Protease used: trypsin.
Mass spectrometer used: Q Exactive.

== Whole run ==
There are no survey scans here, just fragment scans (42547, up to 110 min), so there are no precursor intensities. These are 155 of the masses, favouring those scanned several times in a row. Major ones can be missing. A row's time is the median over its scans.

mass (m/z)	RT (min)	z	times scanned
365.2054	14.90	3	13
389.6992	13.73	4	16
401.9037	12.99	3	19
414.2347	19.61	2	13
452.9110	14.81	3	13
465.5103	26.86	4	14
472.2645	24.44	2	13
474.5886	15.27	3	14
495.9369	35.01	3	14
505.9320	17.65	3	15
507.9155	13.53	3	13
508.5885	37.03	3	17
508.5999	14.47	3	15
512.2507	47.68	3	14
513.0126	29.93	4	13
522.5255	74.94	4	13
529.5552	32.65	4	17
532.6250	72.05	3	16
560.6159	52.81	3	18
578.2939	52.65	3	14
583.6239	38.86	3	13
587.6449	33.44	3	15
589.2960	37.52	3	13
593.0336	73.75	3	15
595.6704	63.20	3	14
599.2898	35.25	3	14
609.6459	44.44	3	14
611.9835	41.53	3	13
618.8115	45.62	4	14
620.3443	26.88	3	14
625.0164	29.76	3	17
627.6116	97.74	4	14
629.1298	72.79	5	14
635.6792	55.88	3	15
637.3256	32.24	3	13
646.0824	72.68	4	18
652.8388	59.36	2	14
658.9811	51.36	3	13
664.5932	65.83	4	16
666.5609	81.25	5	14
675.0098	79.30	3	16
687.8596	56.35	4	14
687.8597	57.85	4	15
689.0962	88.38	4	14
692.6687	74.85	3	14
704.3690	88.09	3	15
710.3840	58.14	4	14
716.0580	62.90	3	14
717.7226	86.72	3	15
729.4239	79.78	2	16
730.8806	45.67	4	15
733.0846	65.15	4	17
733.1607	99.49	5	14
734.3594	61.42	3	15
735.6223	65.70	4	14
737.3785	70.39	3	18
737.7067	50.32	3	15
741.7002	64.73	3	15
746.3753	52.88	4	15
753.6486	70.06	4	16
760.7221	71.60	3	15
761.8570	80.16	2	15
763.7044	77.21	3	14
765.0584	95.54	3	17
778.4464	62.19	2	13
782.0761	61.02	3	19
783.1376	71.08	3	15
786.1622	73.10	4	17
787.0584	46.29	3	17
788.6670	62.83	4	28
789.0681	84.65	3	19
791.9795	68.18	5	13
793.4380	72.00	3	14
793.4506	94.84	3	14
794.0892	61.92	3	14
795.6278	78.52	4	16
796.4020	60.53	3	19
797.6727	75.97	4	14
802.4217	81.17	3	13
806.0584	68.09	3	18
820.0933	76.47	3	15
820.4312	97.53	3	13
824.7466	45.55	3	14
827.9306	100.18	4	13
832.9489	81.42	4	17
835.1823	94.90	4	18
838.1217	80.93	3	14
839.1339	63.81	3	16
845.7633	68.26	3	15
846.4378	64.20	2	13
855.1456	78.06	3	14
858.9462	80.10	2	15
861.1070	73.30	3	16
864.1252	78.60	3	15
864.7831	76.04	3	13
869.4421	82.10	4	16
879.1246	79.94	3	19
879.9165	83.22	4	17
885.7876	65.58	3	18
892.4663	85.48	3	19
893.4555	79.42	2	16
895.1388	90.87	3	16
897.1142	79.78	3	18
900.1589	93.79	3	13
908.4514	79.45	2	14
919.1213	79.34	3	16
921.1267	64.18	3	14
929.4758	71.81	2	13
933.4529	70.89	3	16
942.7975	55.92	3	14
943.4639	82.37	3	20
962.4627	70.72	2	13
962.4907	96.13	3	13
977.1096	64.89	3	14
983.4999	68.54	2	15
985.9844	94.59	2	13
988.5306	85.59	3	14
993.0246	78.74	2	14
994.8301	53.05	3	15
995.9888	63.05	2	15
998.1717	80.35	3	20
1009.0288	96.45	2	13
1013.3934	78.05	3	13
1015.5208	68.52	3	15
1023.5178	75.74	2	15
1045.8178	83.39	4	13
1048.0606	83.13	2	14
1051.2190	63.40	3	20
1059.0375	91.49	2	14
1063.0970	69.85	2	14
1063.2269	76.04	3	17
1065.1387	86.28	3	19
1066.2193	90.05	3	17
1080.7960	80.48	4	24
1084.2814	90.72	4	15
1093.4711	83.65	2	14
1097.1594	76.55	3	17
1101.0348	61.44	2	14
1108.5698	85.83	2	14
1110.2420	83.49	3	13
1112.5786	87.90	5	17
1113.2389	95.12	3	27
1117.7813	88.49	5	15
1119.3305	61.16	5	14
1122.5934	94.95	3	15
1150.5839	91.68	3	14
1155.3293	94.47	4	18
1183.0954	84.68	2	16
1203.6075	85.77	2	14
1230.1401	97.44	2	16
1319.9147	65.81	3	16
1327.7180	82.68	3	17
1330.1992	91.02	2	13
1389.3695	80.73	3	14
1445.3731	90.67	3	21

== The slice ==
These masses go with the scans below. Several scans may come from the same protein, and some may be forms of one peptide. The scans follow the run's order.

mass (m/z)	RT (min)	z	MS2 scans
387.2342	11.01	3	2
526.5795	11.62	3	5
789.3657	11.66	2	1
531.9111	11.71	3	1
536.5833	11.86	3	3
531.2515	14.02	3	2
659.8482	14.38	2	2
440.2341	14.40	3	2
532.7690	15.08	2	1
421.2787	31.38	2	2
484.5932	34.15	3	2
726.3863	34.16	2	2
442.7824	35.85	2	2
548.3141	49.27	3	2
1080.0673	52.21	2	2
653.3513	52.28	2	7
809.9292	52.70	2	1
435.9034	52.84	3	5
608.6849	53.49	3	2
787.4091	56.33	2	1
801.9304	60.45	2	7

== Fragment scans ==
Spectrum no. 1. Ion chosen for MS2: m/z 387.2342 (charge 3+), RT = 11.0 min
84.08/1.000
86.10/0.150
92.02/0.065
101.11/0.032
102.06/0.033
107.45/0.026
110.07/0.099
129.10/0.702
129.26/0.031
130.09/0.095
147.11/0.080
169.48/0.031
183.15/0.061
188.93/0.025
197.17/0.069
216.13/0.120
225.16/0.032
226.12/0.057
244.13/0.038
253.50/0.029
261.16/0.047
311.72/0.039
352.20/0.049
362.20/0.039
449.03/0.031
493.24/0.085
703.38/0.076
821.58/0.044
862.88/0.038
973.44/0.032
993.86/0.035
Candidate sequences:
- KISKPIMTNK (0.99)
Ions assigned:
m/z 84.08: imm K-17
m/z 86.10: imm L/I
m/z 101.11: a1
m/z 129.10: y1-18
m/z 130.09: y1-17
m/z 147.11: y1
m/z 225.16: b2-17
m/z 244.13: y2-17
m/z 261.16: y2
m/z 352.20: y6^2+
m/z 362.20: y3
m/z 493.24: y4
m/z 703.38: y6

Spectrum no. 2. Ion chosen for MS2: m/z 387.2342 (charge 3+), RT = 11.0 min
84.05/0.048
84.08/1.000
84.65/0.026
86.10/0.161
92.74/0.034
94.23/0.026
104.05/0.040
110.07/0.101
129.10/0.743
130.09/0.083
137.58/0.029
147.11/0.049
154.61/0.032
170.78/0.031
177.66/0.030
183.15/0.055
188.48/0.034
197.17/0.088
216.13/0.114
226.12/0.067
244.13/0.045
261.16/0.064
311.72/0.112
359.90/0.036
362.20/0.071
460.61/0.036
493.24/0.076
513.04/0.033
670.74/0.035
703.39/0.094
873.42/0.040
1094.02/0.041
The same precursor as scan 1 and at about the same time. The peaks in common include scan 1's y1, y2, y3, y4 and y6.
Candidate sequences:
- KISKPIMTNK (0.99)
Ions assigned:
m/z 84.08: imm K-17
m/z 86.10: imm L/I
m/z 104.05: imm M
m/z 129.10: y1-18
m/z 130.09: y1-17
m/z 147.11: y1
m/z 244.13: y2-17
m/z 261.16: y2
m/z 362.20: y3
m/z 493.24: y4
m/z 703.39: y6

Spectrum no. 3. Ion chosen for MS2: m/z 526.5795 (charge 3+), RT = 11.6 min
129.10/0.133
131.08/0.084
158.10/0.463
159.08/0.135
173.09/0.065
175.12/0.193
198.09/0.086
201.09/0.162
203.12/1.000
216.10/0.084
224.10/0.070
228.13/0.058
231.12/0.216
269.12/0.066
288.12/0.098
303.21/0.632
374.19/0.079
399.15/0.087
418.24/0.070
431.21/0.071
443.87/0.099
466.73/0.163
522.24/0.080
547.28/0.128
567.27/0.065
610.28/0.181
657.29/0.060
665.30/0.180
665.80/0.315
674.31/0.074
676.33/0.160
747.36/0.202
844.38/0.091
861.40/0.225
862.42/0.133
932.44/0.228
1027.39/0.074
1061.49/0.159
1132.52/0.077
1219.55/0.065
Candidate sequences:
- MVQSAEANAEEDKR (0.99)
Ions assigned:
m/z 131.08: int. SA-28
m/z 159.08: int. SA
m/z 173.09: int. AE-28
m/z 175.12: y1
m/z 198.09: int. QS-18
m/z 201.09: int. AE
m/z 203.12: a2
m/z 216.10: int. QS
m/z 228.13: int. VQ
m/z 231.12: b2
m/z 288.12: int. SAE
m/z 303.21: y2
m/z 374.19: y6^2+
m/z 418.24: y3
m/z 431.21: y7^2+
m/z 466.73: y8^2+
m/z 522.24: y9-18^2+
m/z 547.28: y4
m/z 610.28: y11^2+
m/z 665.30: y12-18^2+
m/z 665.80: y12-17^2+
m/z 674.31: y12^2+
m/z 676.33: y5
m/z 747.36: y6
m/z 844.38: y7-17
m/z 861.40: y7
m/z 932.44: y8
m/z 1061.49: y9
m/z 1132.52: y10
m/z 1219.55: y11

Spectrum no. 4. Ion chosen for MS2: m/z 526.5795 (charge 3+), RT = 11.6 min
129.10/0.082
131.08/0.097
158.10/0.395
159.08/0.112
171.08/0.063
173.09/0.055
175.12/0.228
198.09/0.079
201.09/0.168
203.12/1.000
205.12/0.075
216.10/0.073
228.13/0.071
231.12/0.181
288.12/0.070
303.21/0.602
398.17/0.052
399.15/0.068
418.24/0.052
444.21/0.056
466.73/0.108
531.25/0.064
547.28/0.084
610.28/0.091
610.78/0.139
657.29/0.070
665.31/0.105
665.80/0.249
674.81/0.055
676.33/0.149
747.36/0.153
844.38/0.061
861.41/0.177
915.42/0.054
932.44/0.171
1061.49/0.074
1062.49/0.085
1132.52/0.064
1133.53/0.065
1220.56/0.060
The same precursor as scan 3 and at about the same time. Shared peaks include that scan's y5, y6, y7, y8, y8^2+, y9, y10 and y11^2+.
Candidate sequences:
- MVQSAEANAEEDKR (0.99)
Ions assigned:
m/z 131.08: int. SA-28
m/z 159.08: int. SA
m/z 173.09: int. AE-28
m/z 175.12: y1
m/z 198.09: int. QS-18
m/z 201.09: int. AE
m/z 203.12: a2
m/z 216.10: int. QS
m/z 228.13: int. VQ
m/z 231.12: b2
m/z 288.12: int. SAE
m/z 303.21: y2
m/z 418.24: y3
m/z 466.73: y8^2+
m/z 531.25: y9^2+
m/z 547.28: y4
m/z 610.28: y11^2+
m/z 665.31: y12-18^2+
m/z 665.80: y12-17^2+
m/z 676.33: y5
m/z 747.36: y6
m/z 844.38: y7-17
m/z 861.41: y7
m/z 915.42: y8-17
m/z 932.44: y8
m/z 1061.49: y9
m/z 1062.49: y9 M+1
m/z 1132.52: y10
m/z 1133.53: y10 M+1

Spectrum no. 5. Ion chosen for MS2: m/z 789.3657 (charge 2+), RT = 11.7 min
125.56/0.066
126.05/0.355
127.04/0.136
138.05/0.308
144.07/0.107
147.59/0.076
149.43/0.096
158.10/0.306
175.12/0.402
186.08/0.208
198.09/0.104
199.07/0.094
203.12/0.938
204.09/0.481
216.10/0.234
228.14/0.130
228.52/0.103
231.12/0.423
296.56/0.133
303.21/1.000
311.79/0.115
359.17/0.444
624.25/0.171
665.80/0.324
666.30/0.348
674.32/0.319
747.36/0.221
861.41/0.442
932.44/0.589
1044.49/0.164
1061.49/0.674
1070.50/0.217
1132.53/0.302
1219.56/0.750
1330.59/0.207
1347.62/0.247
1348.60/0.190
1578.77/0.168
The same neutral mass as scan 3, at another charge and at about the same time. The peaks in common include scan 3's y2, y6, y7, y8, y9, y10, y11 and y12^2+.
Candidate sequences:
- MVQSAEANAEEDKR (0.99)
Ions assigned:
m/z 175.12: y1
m/z 198.09: int. QS-18
m/z 203.12: a2
m/z 216.10: int. QS
m/z 228.14: int. VQ
m/z 231.12: b2
m/z 303.21: y2
m/z 359.17: b3
m/z 665.80: y12-17^2+
m/z 666.30: y12-17^2+ M+1
m/z 674.32: y12^2+
m/z 747.36: y6
m/z 861.41: y7
m/z 932.44: y8
m/z 1061.49: y9
m/z 1132.53: y10
m/z 1219.56: y11
m/z 1330.59: y12-17
m/z 1347.62: y12

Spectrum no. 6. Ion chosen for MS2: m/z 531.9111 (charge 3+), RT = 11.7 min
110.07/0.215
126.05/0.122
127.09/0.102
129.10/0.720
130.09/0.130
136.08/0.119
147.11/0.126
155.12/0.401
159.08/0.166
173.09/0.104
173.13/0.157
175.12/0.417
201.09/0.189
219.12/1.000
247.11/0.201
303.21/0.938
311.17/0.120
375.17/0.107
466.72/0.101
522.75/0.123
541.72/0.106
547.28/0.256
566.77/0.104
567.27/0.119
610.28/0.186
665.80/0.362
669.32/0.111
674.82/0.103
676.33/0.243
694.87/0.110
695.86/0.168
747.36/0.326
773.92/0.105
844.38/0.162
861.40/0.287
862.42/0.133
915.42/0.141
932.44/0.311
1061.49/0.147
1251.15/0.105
Compared with scan 5, this peptide measures about 15.99 Da heavier. Recurring here: scan 5's y1, y2, y6, y7, y8 and y9. Moved by the same mass: that scan's b2 to 247.11, b3 to 375.17.
Candidate sequences:
- M[Oxidation]VQSAEANAEEDKR (0.99)
Ions assigned:
m/z 159.08: int. SA
m/z 173.09: int. AE-28
m/z 175.12: y1
m/z 201.09: int. AE
m/z 219.12: a2
m/z 247.11: b2
m/z 303.21: y2
m/z 311.17: b3-64
m/z 375.17: b3
m/z 466.72: y8^2+
m/z 547.28: y4
m/z 566.77: y10^2+
m/z 567.27: y10^2+ M+1
m/z 610.28: y11^2+
m/z 665.80: y12-17^2+
m/z 669.32: b7-64
m/z 676.33: y5
m/z 747.36: y6
m/z 844.38: y7-17
m/z 861.40: y7
m/z 915.42: y8-17
m/z 932.44: y8
m/z 1061.49: y9

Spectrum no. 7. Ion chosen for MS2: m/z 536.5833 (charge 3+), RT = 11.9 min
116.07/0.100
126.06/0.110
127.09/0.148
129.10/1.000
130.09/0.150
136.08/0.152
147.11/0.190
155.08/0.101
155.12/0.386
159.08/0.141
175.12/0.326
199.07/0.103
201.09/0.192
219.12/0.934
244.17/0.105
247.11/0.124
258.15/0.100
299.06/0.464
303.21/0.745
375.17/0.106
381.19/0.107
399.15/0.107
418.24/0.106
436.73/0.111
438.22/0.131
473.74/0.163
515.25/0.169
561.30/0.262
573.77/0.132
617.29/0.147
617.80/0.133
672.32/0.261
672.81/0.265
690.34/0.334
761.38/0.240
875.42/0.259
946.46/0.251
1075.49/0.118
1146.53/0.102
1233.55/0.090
Compared with scan 6, this peptide measures about 14.02 Da heavier. Shared peaks include that scan's b2, b3, y1 and y2. Moved by the same mass: that scan's y4 to 561.30, y5 to 690.34, y6 to 761.38, y7 to 875.42, y8 to 946.46.
Candidate sequences:
- M[Oxidation]VQSAEANAEE[Methyl]DKR (0.85)
- anything else (0.15)
Ions assigned:
m/z 159.08: int. SA
m/z 175.12: y1
m/z 201.09: int. AE
m/z 219.12: a2
m/z 247.11: b2
m/z 303.21: y2
m/z 375.17: b3
m/z 381.19: y6^2+
m/z 418.24: y3
m/z 438.22: y7^2+
m/z 473.74: y8^2+
m/z 515.25: precursor-64^3+
m/z 561.30: y4
m/z 573.77: y10^2+
m/z 617.29: y11^2+
m/z 672.32: y12-18^2+
m/z 672.81: y12-17^2+
m/z 690.34: y5
m/z 761.38: y6
m/z 875.42: y7
m/z 946.46: y8
m/z 1075.49: y9
m/z 1146.53: y10
m/z 1233.55: y11

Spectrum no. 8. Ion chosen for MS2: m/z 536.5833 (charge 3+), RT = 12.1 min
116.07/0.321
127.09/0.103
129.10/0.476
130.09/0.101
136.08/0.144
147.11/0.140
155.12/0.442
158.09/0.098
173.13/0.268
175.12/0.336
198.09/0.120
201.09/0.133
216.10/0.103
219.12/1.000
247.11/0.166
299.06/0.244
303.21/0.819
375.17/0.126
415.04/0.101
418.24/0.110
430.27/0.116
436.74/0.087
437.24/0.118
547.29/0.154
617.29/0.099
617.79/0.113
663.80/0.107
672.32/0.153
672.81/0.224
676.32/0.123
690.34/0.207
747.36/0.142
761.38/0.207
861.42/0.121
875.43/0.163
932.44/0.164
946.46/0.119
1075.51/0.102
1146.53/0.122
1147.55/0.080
Same precursor as scan 7 and at about the same time. A modification may sit on another residue here, which would move the fragments between the two sites. Recurring here: that scan's y3, y5, y6, y7, y8, y9, y10 and y11^2+.
Candidate sequences:
- M[Oxidation]VQSAEANAE[Methyl]EDKR (0.60)
- M[Oxidation]VQSAE[Methyl]ANAEEDKR (0.25)
- anything else (0.15)
Ions assigned (first sequence):
m/z 158.09: y1-17
m/z 175.12: y1
m/z 198.09: int. QS-18
m/z 201.09: int. AE
m/z 216.10: int. QS
m/z 219.12: a2
m/z 247.11: b2
m/z 303.21: y2
m/z 375.17: b3
m/z 418.24: y3
m/z 547.29: y4
m/z 617.29: y11^2+
m/z 617.79: y11^2+ M+1
m/z 672.32: y12-18^2+
m/z 672.81: y12-17^2+
m/z 690.34: y5
m/z 761.38: y6
m/z 875.43: y7
m/z 946.46: y8
m/z 1075.51: y9
m/z 1146.53: y10

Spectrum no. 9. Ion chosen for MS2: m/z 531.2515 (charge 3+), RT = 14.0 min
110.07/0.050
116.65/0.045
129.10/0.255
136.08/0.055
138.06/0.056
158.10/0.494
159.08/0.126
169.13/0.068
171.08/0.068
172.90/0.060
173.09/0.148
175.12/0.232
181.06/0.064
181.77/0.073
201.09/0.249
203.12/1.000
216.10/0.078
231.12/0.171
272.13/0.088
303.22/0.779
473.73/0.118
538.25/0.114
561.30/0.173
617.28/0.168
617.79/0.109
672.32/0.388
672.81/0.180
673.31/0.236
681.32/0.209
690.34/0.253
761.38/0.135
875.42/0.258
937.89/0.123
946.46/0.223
Compared with scan 5, this peptide measures about 14.02 Da heavier. Shared peaks include that scan's b2, y1 and y2. Shifted by that mass, divided by the ion's charge: that scan's y6 to 761.38, y7 to 875.42, y8 to 946.46, y12^2+ to 681.32.
Candidate sequences:
- MVQSAEANAEE[Methyl]DKR (0.65)
- MVQSAEANAEED[Methyl]KR (0.25)
- anything else (0.10)
Ions assigned (first sequence):
m/z 159.08: int. SA
m/z 173.09: int. AE-28
m/z 175.12: y1
m/z 201.09: int. AE
m/z 203.12: a2
m/z 216.10: int. QS
m/z 231.12: b2
m/z 272.13: int. AEA
m/z 303.22: y2
m/z 473.73: y8^2+
m/z 538.25: y9^2+
m/z 561.30: y4
m/z 617.28: y11^2+
m/z 672.81: y12-17^2+
m/z 673.31: y5-17
m/z 681.32: y12^2+
m/z 690.34: y5
m/z 761.38: y6
m/z 875.42: y7
m/z 946.46: y8

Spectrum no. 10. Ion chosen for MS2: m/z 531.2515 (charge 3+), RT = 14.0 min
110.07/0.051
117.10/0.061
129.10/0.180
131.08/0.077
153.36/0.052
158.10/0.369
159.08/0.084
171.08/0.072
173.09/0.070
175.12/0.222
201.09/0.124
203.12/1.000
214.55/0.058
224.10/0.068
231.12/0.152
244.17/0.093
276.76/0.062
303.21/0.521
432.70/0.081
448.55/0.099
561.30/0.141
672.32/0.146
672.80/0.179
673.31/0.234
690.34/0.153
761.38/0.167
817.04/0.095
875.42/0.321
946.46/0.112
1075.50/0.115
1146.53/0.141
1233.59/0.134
Against scan 5, this peptide measures about 14.02 Da heavier. Shared peaks include that scan's b2, y1 and y2. Moved by the same mass: that scan's y6 to 761.38, y7 to 875.42, y8 to 946.46, y9 to 1075.50, y10 to 1146.53.
Candidate sequences:
- MVQSAEANAEE[Methyl]DKR (0.60)
- MVQSAEANAEED[Methyl]KR (0.25)
- anything else (0.15)
Ions assigned (first sequence):
m/z 131.08: int. SA-28
m/z 159.08: int. SA
m/z 173.09: int. AE-28
m/z 175.12: y1
m/z 201.09: int. AE
m/z 203.12: a2
m/z 231.12: b2
m/z 303.21: y2
m/z 561.30: y4
m/z 672.32: y12-18^2+
m/z 672.80: y12-17^2+
m/z 673.31: y5-17
m/z 690.34: y5
m/z 761.38: y6
m/z 875.42: y7
m/z 946.46: y8
m/z 1075.50: y9
m/z 1146.53: y10
m/z 1233.59: y11

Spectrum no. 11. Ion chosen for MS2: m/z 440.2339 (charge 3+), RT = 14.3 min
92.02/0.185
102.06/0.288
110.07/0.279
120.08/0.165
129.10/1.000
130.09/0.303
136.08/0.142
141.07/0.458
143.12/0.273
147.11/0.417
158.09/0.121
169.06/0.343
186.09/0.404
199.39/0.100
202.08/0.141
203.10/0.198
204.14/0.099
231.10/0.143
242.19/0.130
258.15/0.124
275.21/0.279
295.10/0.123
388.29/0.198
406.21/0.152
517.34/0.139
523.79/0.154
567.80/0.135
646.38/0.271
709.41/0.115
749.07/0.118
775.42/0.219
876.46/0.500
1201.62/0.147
Candidate sequences:
- ANSGLTEEEIKK (0.99)
Ions assigned:
m/z 102.06: imm E
m/z 129.10: y1-18
m/z 130.09: y1-17
m/z 147.11: y1
m/z 158.09: a2
m/z 169.06: b2-17
m/z 186.09: b2
m/z 202.08: int. NS
m/z 203.10: int. TE-28
m/z 231.10: int. TE
m/z 242.19: int. IK
m/z 258.15: int. SGL
m/z 275.21: y2
m/z 388.29: y3
m/z 517.34: y4
m/z 523.79: y9^2+
m/z 646.38: y5
m/z 775.42: y6
m/z 876.46: y7

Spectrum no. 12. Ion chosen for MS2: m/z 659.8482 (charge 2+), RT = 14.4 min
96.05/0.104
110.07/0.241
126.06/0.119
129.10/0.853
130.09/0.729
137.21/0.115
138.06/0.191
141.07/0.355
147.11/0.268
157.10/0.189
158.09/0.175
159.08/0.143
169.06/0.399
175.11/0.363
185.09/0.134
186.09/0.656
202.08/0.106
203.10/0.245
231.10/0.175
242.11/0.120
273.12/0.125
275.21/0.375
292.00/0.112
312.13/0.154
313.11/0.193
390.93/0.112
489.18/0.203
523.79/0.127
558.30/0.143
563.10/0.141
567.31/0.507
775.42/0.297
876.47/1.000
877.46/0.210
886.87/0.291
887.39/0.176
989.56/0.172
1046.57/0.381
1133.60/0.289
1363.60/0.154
Same neutral mass as scan 11, in a different charge state and at about the same time. The peaks in common include that scan's b2, y1, y2, y6, y7 and y9^2+.
Candidate sequences:
- ANSGLTEEEIKK (0.99)
Ions assigned:
m/z 129.10: y1-18
m/z 130.09: y1-17
m/z 147.11: y1
m/z 158.09: a2
m/z 169.06: b2-17
m/z 186.09: b2
m/z 202.08: int. NS
m/z 203.10: int. TE-28
m/z 231.10: int. TE
m/z 273.12: b3
m/z 275.21: y2
m/z 312.13: b4-18
m/z 313.11: b4-17
m/z 489.18: int. TEEE
m/z 523.79: y9^2+
m/z 558.30: y10-18^2+
m/z 567.31: y10^2+
m/z 775.42: y6
m/z 876.47: y7
m/z 989.56: y8
m/z 1046.57: y9
m/z 1133.60: y10

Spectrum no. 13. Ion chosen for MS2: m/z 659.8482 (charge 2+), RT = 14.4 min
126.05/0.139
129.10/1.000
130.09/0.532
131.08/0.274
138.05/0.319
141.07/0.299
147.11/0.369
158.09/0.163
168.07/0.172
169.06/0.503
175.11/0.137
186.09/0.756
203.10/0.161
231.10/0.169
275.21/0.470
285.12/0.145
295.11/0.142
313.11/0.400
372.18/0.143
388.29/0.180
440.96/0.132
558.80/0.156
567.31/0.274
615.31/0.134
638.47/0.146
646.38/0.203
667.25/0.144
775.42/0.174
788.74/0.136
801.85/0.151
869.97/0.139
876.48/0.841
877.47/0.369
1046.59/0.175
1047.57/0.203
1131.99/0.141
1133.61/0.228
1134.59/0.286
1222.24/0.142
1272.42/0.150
The same precursor as scan 12 and at about the same time. The peaks in common include scan 12's b2, y1, y2, y6, y7, y9, y10 and y10^2+.
Candidate sequences:
- ANSGLTEEEIKK (0.99)
Ions assigned:
m/z 129.10: y1-18
m/z 130.09: y1-17
m/z 147.11: y1
m/z 158.09: a2
m/z 169.06: b2-17
m/z 186.09: b2
m/z 203.10: int. TE-28
m/z 231.10: int. TE
m/z 275.21: y2
m/z 313.11: b4-17
m/z 388.29: y3
m/z 567.31: y10^2+
m/z 646.38: y5
m/z 775.42: y6
m/z 876.48: y7
m/z 1046.59: y9
m/z 1133.61: y10

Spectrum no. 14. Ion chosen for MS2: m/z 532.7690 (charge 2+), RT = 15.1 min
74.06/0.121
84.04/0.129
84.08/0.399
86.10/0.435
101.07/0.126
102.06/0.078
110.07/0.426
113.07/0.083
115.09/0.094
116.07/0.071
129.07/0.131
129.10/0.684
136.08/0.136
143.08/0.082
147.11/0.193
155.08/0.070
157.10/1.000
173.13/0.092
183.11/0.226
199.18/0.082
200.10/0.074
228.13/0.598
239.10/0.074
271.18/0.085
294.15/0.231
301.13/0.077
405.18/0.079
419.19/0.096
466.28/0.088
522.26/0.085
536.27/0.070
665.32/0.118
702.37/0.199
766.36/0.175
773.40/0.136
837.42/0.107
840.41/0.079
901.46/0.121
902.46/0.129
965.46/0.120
Candidate sequences:
- VGAATE[Methyl]VEM[Oxidation]K (0.65)
- VGAATEVE[Methyl]M[Oxidation]K (0.25)
Ions assigned (first sequence):
m/z 74.06: imm T
m/z 84.04: imm E-18
m/z 84.08: imm K-17
m/z 101.07: int. GA-28
m/z 102.06: imm E
m/z 115.09: int. AA-28
m/z 129.07: int. GA
m/z 129.10: a2
m/z 143.08: int. AA
m/z 147.11: y1
m/z 157.10: b2
m/z 200.10: int. GAA
m/z 228.13: b3
m/z 294.15: y2
m/z 405.18: y3-18
m/z 522.26: y4
m/z 665.32: y5
m/z 702.37: y6-64
m/z 766.36: y6
m/z 773.40: y7-64
m/z 901.46: y9-64
m/z 902.46: y9-64 M+1
m/z 965.46: y9

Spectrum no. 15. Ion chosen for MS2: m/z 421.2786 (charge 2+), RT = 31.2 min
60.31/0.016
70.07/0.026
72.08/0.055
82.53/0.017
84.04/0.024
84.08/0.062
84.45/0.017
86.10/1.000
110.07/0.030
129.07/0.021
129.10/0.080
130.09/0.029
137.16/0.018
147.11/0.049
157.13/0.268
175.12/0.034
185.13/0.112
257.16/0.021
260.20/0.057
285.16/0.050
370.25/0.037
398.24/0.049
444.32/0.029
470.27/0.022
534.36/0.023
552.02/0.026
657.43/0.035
Candidate sequences:
- LAGGVALIK (0.55)
- anything else (0.45)
Ions assigned:
m/z 72.08: imm V
m/z 84.08: imm K-17
m/z 86.10: imm L/I
m/z 129.07: int. AG
m/z 129.10: y1-18
m/z 130.09: y1-17
m/z 147.11: y1
m/z 157.13: a2
m/z 185.13: b2
m/z 260.20: y2
m/z 285.16: int. AGGV
m/z 370.25: a5
m/z 398.24: b5
m/z 444.32: y4
m/z 657.43: y7

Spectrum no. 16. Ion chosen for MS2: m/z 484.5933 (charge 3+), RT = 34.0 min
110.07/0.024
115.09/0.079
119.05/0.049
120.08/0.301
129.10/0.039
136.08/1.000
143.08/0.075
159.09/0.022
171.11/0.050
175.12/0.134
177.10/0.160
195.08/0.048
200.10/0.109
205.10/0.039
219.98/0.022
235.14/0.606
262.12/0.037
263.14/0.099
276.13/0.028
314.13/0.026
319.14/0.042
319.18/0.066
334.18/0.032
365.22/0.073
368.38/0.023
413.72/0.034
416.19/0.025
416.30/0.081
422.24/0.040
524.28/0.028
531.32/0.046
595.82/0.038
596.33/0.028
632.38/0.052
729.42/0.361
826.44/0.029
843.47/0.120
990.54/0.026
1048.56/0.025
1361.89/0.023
Candidate sequences:
- YVAAGFNPTDLKR (0.99)
Ions assigned:
m/z 115.09: int. AA-28
m/z 120.08: imm F
m/z 136.08: imm Y
m/z 143.08: int. AA
m/z 171.11: int. VA
m/z 175.12: y1
m/z 177.10: int. GF-28
m/z 200.10: int. AAG
m/z 205.10: int. GF
m/z 235.14: a2
m/z 262.12: int. FN
m/z 263.14: b2
m/z 276.13: int. AGF
m/z 314.13: int. PTD
m/z 319.14: int. GFN
m/z 334.18: b3
m/z 365.22: y6^2+
m/z 413.72: y7-17^2+
m/z 416.19: int. GFNP
m/z 416.30: y3
m/z 422.24: y7^2+
m/z 524.28: y9^2+
m/z 531.32: y4
m/z 632.38: y5
m/z 729.42: y6
m/z 826.44: y7-17
m/z 843.47: y7
m/z 990.54: y8

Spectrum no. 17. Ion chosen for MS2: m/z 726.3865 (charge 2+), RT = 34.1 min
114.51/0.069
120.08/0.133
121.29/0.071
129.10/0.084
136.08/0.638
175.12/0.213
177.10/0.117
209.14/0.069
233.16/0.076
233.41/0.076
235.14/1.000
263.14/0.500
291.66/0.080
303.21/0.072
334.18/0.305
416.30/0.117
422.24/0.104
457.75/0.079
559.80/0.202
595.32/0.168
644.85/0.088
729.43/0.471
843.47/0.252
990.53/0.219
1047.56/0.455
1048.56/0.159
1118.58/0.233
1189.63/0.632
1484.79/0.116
Same neutral mass as scan 16, at another charge and at about the same time. The peaks in common include scan 16's b2, b3, y1, y3, y6, y7, y7^2+ and y8.
Candidate sequences:
- YVAAGFNPTDLKR (0.99)
Ions assigned:
m/z 120.08: imm F
m/z 136.08: imm Y
m/z 175.12: y1
m/z 235.14: a2
m/z 263.14: b2
m/z 303.21: y2
m/z 334.18: b3
m/z 416.30: y3
m/z 422.24: y7^2+
m/z 559.80: y10^2+
m/z 595.32: y11^2+
m/z 644.85: y12^2+
m/z 729.43: y6
m/z 843.47: y7
m/z 990.53: y8
m/z 1047.56: y9
m/z 1189.63: y11

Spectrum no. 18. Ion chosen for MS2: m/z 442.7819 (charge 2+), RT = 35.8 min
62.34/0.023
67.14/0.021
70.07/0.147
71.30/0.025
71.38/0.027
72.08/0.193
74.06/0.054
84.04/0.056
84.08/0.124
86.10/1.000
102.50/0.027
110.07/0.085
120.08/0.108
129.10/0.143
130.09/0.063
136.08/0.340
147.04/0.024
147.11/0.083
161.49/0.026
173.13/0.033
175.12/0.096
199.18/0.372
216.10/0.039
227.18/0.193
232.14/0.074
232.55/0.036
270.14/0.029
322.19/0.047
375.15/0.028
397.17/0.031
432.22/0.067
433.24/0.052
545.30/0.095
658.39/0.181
Candidate sequences:
- IILLAEGR (0.85)
- anything else (0.15)
Ions assigned:
m/z 84.04: imm E-18
m/z 86.10: imm L/I
m/z 175.12: y1
m/z 199.18: a2
m/z 227.18: b2
m/z 232.14: y2
m/z 432.22: y4
m/z 545.30: y5
m/z 658.39: y6

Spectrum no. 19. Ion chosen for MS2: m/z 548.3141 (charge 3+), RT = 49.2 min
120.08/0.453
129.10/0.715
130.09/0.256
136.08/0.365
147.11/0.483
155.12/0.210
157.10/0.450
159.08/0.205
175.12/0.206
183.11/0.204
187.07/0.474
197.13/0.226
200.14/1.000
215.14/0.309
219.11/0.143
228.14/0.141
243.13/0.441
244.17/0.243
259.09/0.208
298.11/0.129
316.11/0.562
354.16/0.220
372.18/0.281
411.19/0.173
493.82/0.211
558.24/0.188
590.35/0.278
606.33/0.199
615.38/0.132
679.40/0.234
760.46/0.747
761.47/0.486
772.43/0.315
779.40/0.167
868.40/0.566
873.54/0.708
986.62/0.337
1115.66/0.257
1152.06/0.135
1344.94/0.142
Candidate sequences:
- VGEELEIIGIKDTVK (0.99)
Ions assigned:
m/z 129.10: a2
m/z 130.09: y1-17
m/z 147.11: y1
m/z 157.10: b2
m/z 316.11: int. GEE
m/z 354.16: int. EEL-18
m/z 372.18: int. EEL
m/z 493.82: y9^2+
m/z 590.35: y5
m/z 679.40: y12^2+
m/z 760.46: y7
m/z 772.43: y14^2+
m/z 873.54: y8
m/z 986.62: y9
m/z 1115.66: y10

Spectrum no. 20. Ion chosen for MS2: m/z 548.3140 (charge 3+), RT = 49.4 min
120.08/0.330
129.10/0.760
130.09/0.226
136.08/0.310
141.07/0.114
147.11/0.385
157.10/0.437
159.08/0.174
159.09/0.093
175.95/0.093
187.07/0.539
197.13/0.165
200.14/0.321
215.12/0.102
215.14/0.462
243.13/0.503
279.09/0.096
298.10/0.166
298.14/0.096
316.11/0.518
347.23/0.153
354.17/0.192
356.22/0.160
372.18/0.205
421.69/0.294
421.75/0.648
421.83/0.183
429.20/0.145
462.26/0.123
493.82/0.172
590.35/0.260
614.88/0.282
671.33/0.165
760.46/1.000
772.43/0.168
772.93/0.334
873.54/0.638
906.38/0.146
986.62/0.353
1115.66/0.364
Same precursor as scan 19 and at about the same time. The peaks in common include scan 19's y1, y5, y7, y8, y9, y9^2+, y10 and y14^2+.
Candidate sequences:
- VGEELEIIGIKDTVK (0.99)
Ions assigned:
m/z 129.10: a2
m/z 130.09: y1-17
m/z 147.11: y1
m/z 157.10: b2
m/z 159.08: int. GE-28
m/z 187.07: int. GE
m/z 215.14: int. EL-28
m/z 243.13: int. EL
m/z 298.10: int. GEE-18
m/z 316.11: int. GEE
m/z 347.23: y3
m/z 354.17: int. EEL-18
m/z 356.22: int. LEI
m/z 372.18: int. EEL
m/z 462.26: y4
m/z 493.82: y9^2+
m/z 590.35: y5
m/z 614.88: y11^2+
m/z 760.46: y7
m/z 772.43: y14^2+
m/z 873.54: y8
m/z 986.62: y9
m/z 1115.66: y10

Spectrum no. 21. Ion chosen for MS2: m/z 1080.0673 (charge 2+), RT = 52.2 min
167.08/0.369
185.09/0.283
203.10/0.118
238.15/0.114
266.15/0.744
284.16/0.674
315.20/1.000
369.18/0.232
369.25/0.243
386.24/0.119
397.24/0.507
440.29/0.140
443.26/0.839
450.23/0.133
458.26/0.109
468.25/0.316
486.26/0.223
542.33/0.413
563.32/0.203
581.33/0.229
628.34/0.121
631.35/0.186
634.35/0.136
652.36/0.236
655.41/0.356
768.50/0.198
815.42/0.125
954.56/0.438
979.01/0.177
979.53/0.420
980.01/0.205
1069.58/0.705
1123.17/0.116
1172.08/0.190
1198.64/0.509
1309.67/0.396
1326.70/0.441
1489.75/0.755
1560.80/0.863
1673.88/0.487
Candidate sequences:
- TTPSVIAYQEN[Deamidated]GEILVGAPAK (0.99)
Ions assigned:
m/z 185.09: b2-18
m/z 203.10: b2
m/z 266.15: int. PSV-18
m/z 284.16: int. PSV
m/z 315.20: y3
m/z 369.18: b4-18
m/z 386.24: y4
m/z 397.24: int. PSVI
m/z 443.26: y5
m/z 458.26: a5
m/z 468.25: b5-18
m/z 486.26: b5
m/z 542.33: y6
m/z 581.33: b6-18
m/z 631.35: int. PSVIAY
m/z 652.36: b7-18
m/z 655.41: y7
m/z 768.50: y8
m/z 815.42: b8-18
m/z 954.56: y10
m/z 979.01: y19^2+
m/z 1069.58: y11
m/z 1198.64: y12
m/z 1309.67: y13-17
m/z 1326.70: y13
m/z 1489.75: y14
m/z 1560.80: y15
m/z 1673.88: y16

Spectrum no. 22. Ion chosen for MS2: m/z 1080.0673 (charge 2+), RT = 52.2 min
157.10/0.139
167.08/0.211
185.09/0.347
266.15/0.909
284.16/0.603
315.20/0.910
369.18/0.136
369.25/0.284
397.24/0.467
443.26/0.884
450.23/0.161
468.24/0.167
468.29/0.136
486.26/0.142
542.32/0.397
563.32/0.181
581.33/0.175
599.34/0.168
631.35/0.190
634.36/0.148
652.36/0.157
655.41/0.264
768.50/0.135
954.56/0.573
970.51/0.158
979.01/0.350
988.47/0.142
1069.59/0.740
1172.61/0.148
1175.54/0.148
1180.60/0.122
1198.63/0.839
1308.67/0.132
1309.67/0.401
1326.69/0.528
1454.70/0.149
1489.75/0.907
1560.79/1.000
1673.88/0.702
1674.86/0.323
The same precursor as scan 21 and at about the same time. Shared peaks include that scan's y10, y11, y12, y13, y14, y15, y16 and y19^2+.
Candidate sequences:
- TTPSVIAYQEN[Deamidated]GEILVGAPAK (0.99)
Ions assigned:
m/z 157.10: int. VG
m/z 185.09: b2-18
m/z 266.15: int. PSV-18
m/z 284.16: int. PSV
m/z 315.20: y3
m/z 369.18: b4-18
m/z 397.24: int. PSVI
m/z 443.26: y5
m/z 486.26: b5
m/z 542.32: y6
m/z 581.33: b6-18
m/z 599.34: b6
m/z 631.35: int. PSVIAY
m/z 652.36: b7-18
m/z 655.41: y7
m/z 768.50: y8
m/z 954.56: y10
m/z 970.51: y19-17^2+
m/z 979.01: y19^2+
m/z 1069.59: y11
m/z 1198.63: y12
m/z 1308.67: y13-18
m/z 1309.67: y13-17
m/z 1326.69: y13
m/z 1489.75: y14
m/z 1560.79: y15
m/z 1673.88: y16

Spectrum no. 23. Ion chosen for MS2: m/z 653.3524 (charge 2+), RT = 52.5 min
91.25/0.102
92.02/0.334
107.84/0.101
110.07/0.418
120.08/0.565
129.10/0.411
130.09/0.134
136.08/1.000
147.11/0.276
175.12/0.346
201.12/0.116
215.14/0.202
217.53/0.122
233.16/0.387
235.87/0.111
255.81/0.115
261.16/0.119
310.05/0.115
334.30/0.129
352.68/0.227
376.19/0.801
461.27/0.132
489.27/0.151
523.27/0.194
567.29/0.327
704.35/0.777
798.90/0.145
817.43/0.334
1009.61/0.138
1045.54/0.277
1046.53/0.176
Candidate sequences: no peptide assigned

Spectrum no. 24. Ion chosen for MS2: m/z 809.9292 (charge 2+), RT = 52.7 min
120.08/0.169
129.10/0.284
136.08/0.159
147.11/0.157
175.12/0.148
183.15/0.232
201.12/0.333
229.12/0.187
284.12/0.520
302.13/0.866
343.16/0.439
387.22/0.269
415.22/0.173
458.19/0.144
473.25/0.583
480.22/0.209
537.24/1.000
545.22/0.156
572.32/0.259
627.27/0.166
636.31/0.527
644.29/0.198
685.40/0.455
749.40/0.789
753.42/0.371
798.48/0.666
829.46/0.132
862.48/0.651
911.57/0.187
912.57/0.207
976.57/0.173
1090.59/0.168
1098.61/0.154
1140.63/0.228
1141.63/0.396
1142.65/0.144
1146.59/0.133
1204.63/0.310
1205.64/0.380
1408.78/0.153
Candidate sequences:
- VSDINDIILVGGM[Oxidation]TR (0.99)
Ions assigned:
m/z 175.12: y1
m/z 201.12: int. DI-28
m/z 229.12: int. DI
m/z 284.12: b3-18
m/z 302.13: b3
m/z 343.16: int. DIN
m/z 387.22: a4
m/z 415.22: b4
m/z 458.19: int. DIND
m/z 473.25: y5-64
m/z 480.22: y4
m/z 537.24: y5
m/z 572.32: y6-64
m/z 627.27: b6-17
m/z 636.31: y6
m/z 644.29: b6
m/z 685.40: y7-64
m/z 749.40: y7
m/z 798.48: y8-64
m/z 862.48: y8
m/z 911.57: y9-64
m/z 912.57: y9-64 M+1
m/z 1090.59: y10
m/z 1140.63: y11-64
m/z 1204.63: y11
m/z 1205.64: y11 M+1

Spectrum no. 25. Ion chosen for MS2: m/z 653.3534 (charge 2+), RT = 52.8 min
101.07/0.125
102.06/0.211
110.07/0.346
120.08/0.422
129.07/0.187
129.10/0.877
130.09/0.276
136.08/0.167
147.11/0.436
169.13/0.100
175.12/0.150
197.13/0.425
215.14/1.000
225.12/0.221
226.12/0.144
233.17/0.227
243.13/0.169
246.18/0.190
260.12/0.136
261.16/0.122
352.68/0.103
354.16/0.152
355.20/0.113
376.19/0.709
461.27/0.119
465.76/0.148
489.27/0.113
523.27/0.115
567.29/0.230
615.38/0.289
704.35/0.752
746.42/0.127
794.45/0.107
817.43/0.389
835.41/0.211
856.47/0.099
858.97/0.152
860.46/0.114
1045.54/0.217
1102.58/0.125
Candidate sequences: unknown

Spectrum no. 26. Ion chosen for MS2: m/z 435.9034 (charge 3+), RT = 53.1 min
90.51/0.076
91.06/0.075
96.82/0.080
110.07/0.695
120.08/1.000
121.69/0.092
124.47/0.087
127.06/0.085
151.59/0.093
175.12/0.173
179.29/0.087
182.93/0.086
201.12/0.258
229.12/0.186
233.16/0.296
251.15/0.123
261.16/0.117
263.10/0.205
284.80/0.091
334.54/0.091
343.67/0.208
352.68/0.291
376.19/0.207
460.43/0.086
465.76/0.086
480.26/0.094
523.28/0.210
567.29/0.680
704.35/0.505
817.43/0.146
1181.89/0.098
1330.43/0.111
Candidate sequences: unidentified

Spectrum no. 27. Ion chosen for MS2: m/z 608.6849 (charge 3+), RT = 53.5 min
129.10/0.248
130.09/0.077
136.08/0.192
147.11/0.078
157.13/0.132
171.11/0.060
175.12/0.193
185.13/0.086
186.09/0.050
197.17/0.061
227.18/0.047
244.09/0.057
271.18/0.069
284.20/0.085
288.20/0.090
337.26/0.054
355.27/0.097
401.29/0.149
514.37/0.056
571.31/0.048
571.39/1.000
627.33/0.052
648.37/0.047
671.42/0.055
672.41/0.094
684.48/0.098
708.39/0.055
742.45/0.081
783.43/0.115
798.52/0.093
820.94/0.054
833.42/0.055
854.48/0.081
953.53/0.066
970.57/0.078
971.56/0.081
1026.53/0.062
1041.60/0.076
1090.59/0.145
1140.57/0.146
Candidate sequences:
- KLLDQGQAGDNIGLLLR (0.99)
Ions assigned:
m/z 171.11: int. IG
m/z 175.12: y1
m/z 186.09: int. QG
m/z 227.18: int. LL
m/z 244.09: int. DQ
m/z 271.18: y2-17
m/z 284.20: int. IGL
m/z 288.20: y2
m/z 337.26: b3-18
m/z 355.27: b3
m/z 401.29: y3
m/z 514.37: y4
m/z 571.39: y5
m/z 627.33: b12^2+
m/z 684.48: y6
m/z 783.43: b7
m/z 798.52: y7
m/z 854.48: b8
m/z 953.53: y9-17
m/z 970.57: y9
m/z 1026.53: b10
m/z 1041.60: y10
m/z 1140.57: b11

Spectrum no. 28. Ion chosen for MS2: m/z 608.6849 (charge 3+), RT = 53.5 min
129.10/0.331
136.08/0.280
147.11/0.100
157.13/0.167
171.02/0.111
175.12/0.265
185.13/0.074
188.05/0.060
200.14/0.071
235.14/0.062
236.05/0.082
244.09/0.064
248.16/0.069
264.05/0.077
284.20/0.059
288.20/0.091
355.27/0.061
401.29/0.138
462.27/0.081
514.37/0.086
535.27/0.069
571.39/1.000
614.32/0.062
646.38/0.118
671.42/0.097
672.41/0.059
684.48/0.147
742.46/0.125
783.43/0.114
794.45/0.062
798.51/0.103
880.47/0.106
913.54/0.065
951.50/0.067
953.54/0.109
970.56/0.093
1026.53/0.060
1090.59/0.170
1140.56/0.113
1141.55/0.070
Same precursor as scan 27 and at about the same time. The peaks in common include that scan's y1, y2, y3, y4, y5, y6, y7 and y9.
Candidate sequences:
- KLLDQGQAGDNIGLLLR (0.99)
Ions assigned:
m/z 175.12: y1
m/z 244.09: int. DQ
m/z 284.20: int. IGL
m/z 288.20: y2
m/z 355.27: b3
m/z 401.29: y3
m/z 514.37: y4
m/z 571.39: y5
m/z 684.48: y6
m/z 783.43: b7
m/z 798.51: y7
m/z 913.54: y8
m/z 953.54: y9-17
m/z 970.56: y9
m/z 1026.53: b10
m/z 1140.56: b11

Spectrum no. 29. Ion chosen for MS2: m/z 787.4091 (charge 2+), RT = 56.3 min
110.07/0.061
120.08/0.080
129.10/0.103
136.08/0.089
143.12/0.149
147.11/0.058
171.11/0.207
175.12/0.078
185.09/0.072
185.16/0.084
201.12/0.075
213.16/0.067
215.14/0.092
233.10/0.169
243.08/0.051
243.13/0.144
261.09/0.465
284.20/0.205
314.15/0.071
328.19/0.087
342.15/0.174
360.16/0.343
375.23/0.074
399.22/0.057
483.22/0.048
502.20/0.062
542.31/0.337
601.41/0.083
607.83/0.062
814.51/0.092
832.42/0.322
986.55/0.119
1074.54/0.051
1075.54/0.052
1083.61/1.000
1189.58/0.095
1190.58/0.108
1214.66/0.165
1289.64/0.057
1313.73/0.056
Candidate sequences:
- EMVMPGDNVLITVR (0.99)
Ions assigned:
m/z 175.12: y1
m/z 185.16: int. VL-28
m/z 201.12: int. TV
m/z 213.16: int. VL
m/z 215.14: int. IT
m/z 233.10: a2
m/z 243.08: b2-18
m/z 261.09: b2
m/z 342.15: b3-18
m/z 360.16: b3
m/z 375.23: y3
m/z 483.22: int. PGDNV
m/z 542.31: y10^2+
m/z 607.83: y11^2+
m/z 814.51: y7
m/z 1083.61: y10
m/z 1214.66: y11
m/z 1313.73: y12
Likely interfering peptide: AVLVDLEPGTMDAIK (2+), giving y1 147.11, b2 171.11, b3 284.20, y8 832.42, y10 1074.54, y11 1189.58

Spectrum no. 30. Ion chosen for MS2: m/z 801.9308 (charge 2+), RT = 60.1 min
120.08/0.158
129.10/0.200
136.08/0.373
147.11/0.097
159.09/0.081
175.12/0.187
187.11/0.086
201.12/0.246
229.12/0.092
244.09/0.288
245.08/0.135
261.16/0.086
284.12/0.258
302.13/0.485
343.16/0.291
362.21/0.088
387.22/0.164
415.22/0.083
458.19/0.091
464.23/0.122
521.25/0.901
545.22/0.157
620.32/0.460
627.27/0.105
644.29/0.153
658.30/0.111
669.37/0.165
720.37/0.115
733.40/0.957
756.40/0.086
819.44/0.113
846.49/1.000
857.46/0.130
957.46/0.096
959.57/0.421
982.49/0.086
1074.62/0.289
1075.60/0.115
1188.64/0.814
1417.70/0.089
Against scan 24, this peptide measures about 16.00 Da lighter. Recurring here: scan 24's b3, b4, b6 and y1. Moved by the same mass: scan 24's y4 to 464.23, y5 to 521.25, y6 to 620.32, y7 to 733.40, y8 to 846.49.
Candidate sequences:
- VSDINDIILVGGMTR (0.99)
Ions assigned:
m/z 175.12: y1
m/z 187.11: b2
m/z 201.12: int. DI-28
m/z 229.12: int. DI
m/z 284.12: b3-18
m/z 302.13: b3
m/z 343.16: int. DIN
m/z 387.22: a4
m/z 415.22: b4
m/z 458.19: int. DIND
m/z 464.23: y4
m/z 521.25: y5
m/z 620.32: y6
m/z 627.27: b6-17
m/z 644.29: b6
m/z 733.40: y7
m/z 846.49: y8
m/z 959.57: y9
m/z 1188.64: y11

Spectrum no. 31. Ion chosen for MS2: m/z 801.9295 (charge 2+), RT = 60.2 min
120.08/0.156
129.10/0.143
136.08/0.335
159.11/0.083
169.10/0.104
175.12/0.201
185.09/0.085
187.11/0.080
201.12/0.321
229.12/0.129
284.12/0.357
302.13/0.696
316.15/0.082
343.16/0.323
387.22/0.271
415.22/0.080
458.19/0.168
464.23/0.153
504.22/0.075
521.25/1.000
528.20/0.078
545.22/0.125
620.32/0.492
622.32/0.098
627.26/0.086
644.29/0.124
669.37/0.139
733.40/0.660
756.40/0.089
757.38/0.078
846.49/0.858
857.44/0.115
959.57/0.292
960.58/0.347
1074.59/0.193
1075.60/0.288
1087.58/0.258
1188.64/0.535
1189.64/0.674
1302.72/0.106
The same precursor as scan 30 and at about the same time. Shared peaks include scan 30's y1, y4, y5, y6, y7, y8, y9 and y11.
Candidate sequences:
- VSDINDIILVGGMTR (0.99)
Ions assigned:
m/z 159.11: a2
m/z 169.10: b2-18
m/z 175.12: y1
m/z 187.11: b2
m/z 201.12: int. DI-28
m/z 229.12: int. DI
m/z 284.12: b3-18
m/z 302.13: b3
m/z 316.15: int. SDI
m/z 343.16: int. DIN
m/z 387.22: a4
m/z 415.22: b4
m/z 458.19: int. DIND
m/z 464.23: y4
m/z 504.22: y5-17
m/z 521.25: y5
m/z 620.32: y6
m/z 627.26: b6-17
m/z 644.29: b6
m/z 733.40: y7
m/z 846.49: y8
m/z 959.57: y9
m/z 960.58: y9 M+1
m/z 1074.59: y10
m/z 1188.64: y11
m/z 1189.64: y11 M+1

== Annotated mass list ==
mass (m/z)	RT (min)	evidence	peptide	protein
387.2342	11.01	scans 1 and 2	KISKPIMTNK	-
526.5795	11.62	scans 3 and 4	MVQSAEANAEEDKR	-
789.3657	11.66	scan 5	MVQSAEANAEEDKR	-
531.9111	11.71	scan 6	M[Oxidation]VQSAEANAEEDKR	-
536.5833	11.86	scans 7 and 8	M[Oxidation]VQSAEANAEE[Methyl]DKR	-
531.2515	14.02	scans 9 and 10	MVQSAEANAEE[Methyl]DKR (site uncertain)	-
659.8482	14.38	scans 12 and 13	ANSGLTEEEIKK	-
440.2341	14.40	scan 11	ANSGLTEEEIKK	-
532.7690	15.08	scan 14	VGAATE[Methyl]VEM[Oxidation]K (site uncertain)	-
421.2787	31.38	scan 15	LAGGVALIK (uncertain)	-
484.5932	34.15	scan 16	YVAAGFNPTDLKR	-
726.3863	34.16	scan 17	YVAAGFNPTDLKR	-
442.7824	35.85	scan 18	IILLAEGR	Adenosylhomocysteinase (A0A1S4EF16)
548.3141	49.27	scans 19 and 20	VGEELEIIGIKDTVK	-
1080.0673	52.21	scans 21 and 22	TTPSVIAYQEN[Deamidated]GEILVGAPAK	-
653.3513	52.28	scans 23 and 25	unlabelled	-
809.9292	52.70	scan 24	VSDINDIILVGGM[Oxidation]TR	-
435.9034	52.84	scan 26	unlabelled	-
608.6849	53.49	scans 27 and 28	KLLDQGQAGDNIGLLLR	-
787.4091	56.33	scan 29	EMVMPGDNVLITVR	-
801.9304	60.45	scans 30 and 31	VSDINDIILVGGMTR	-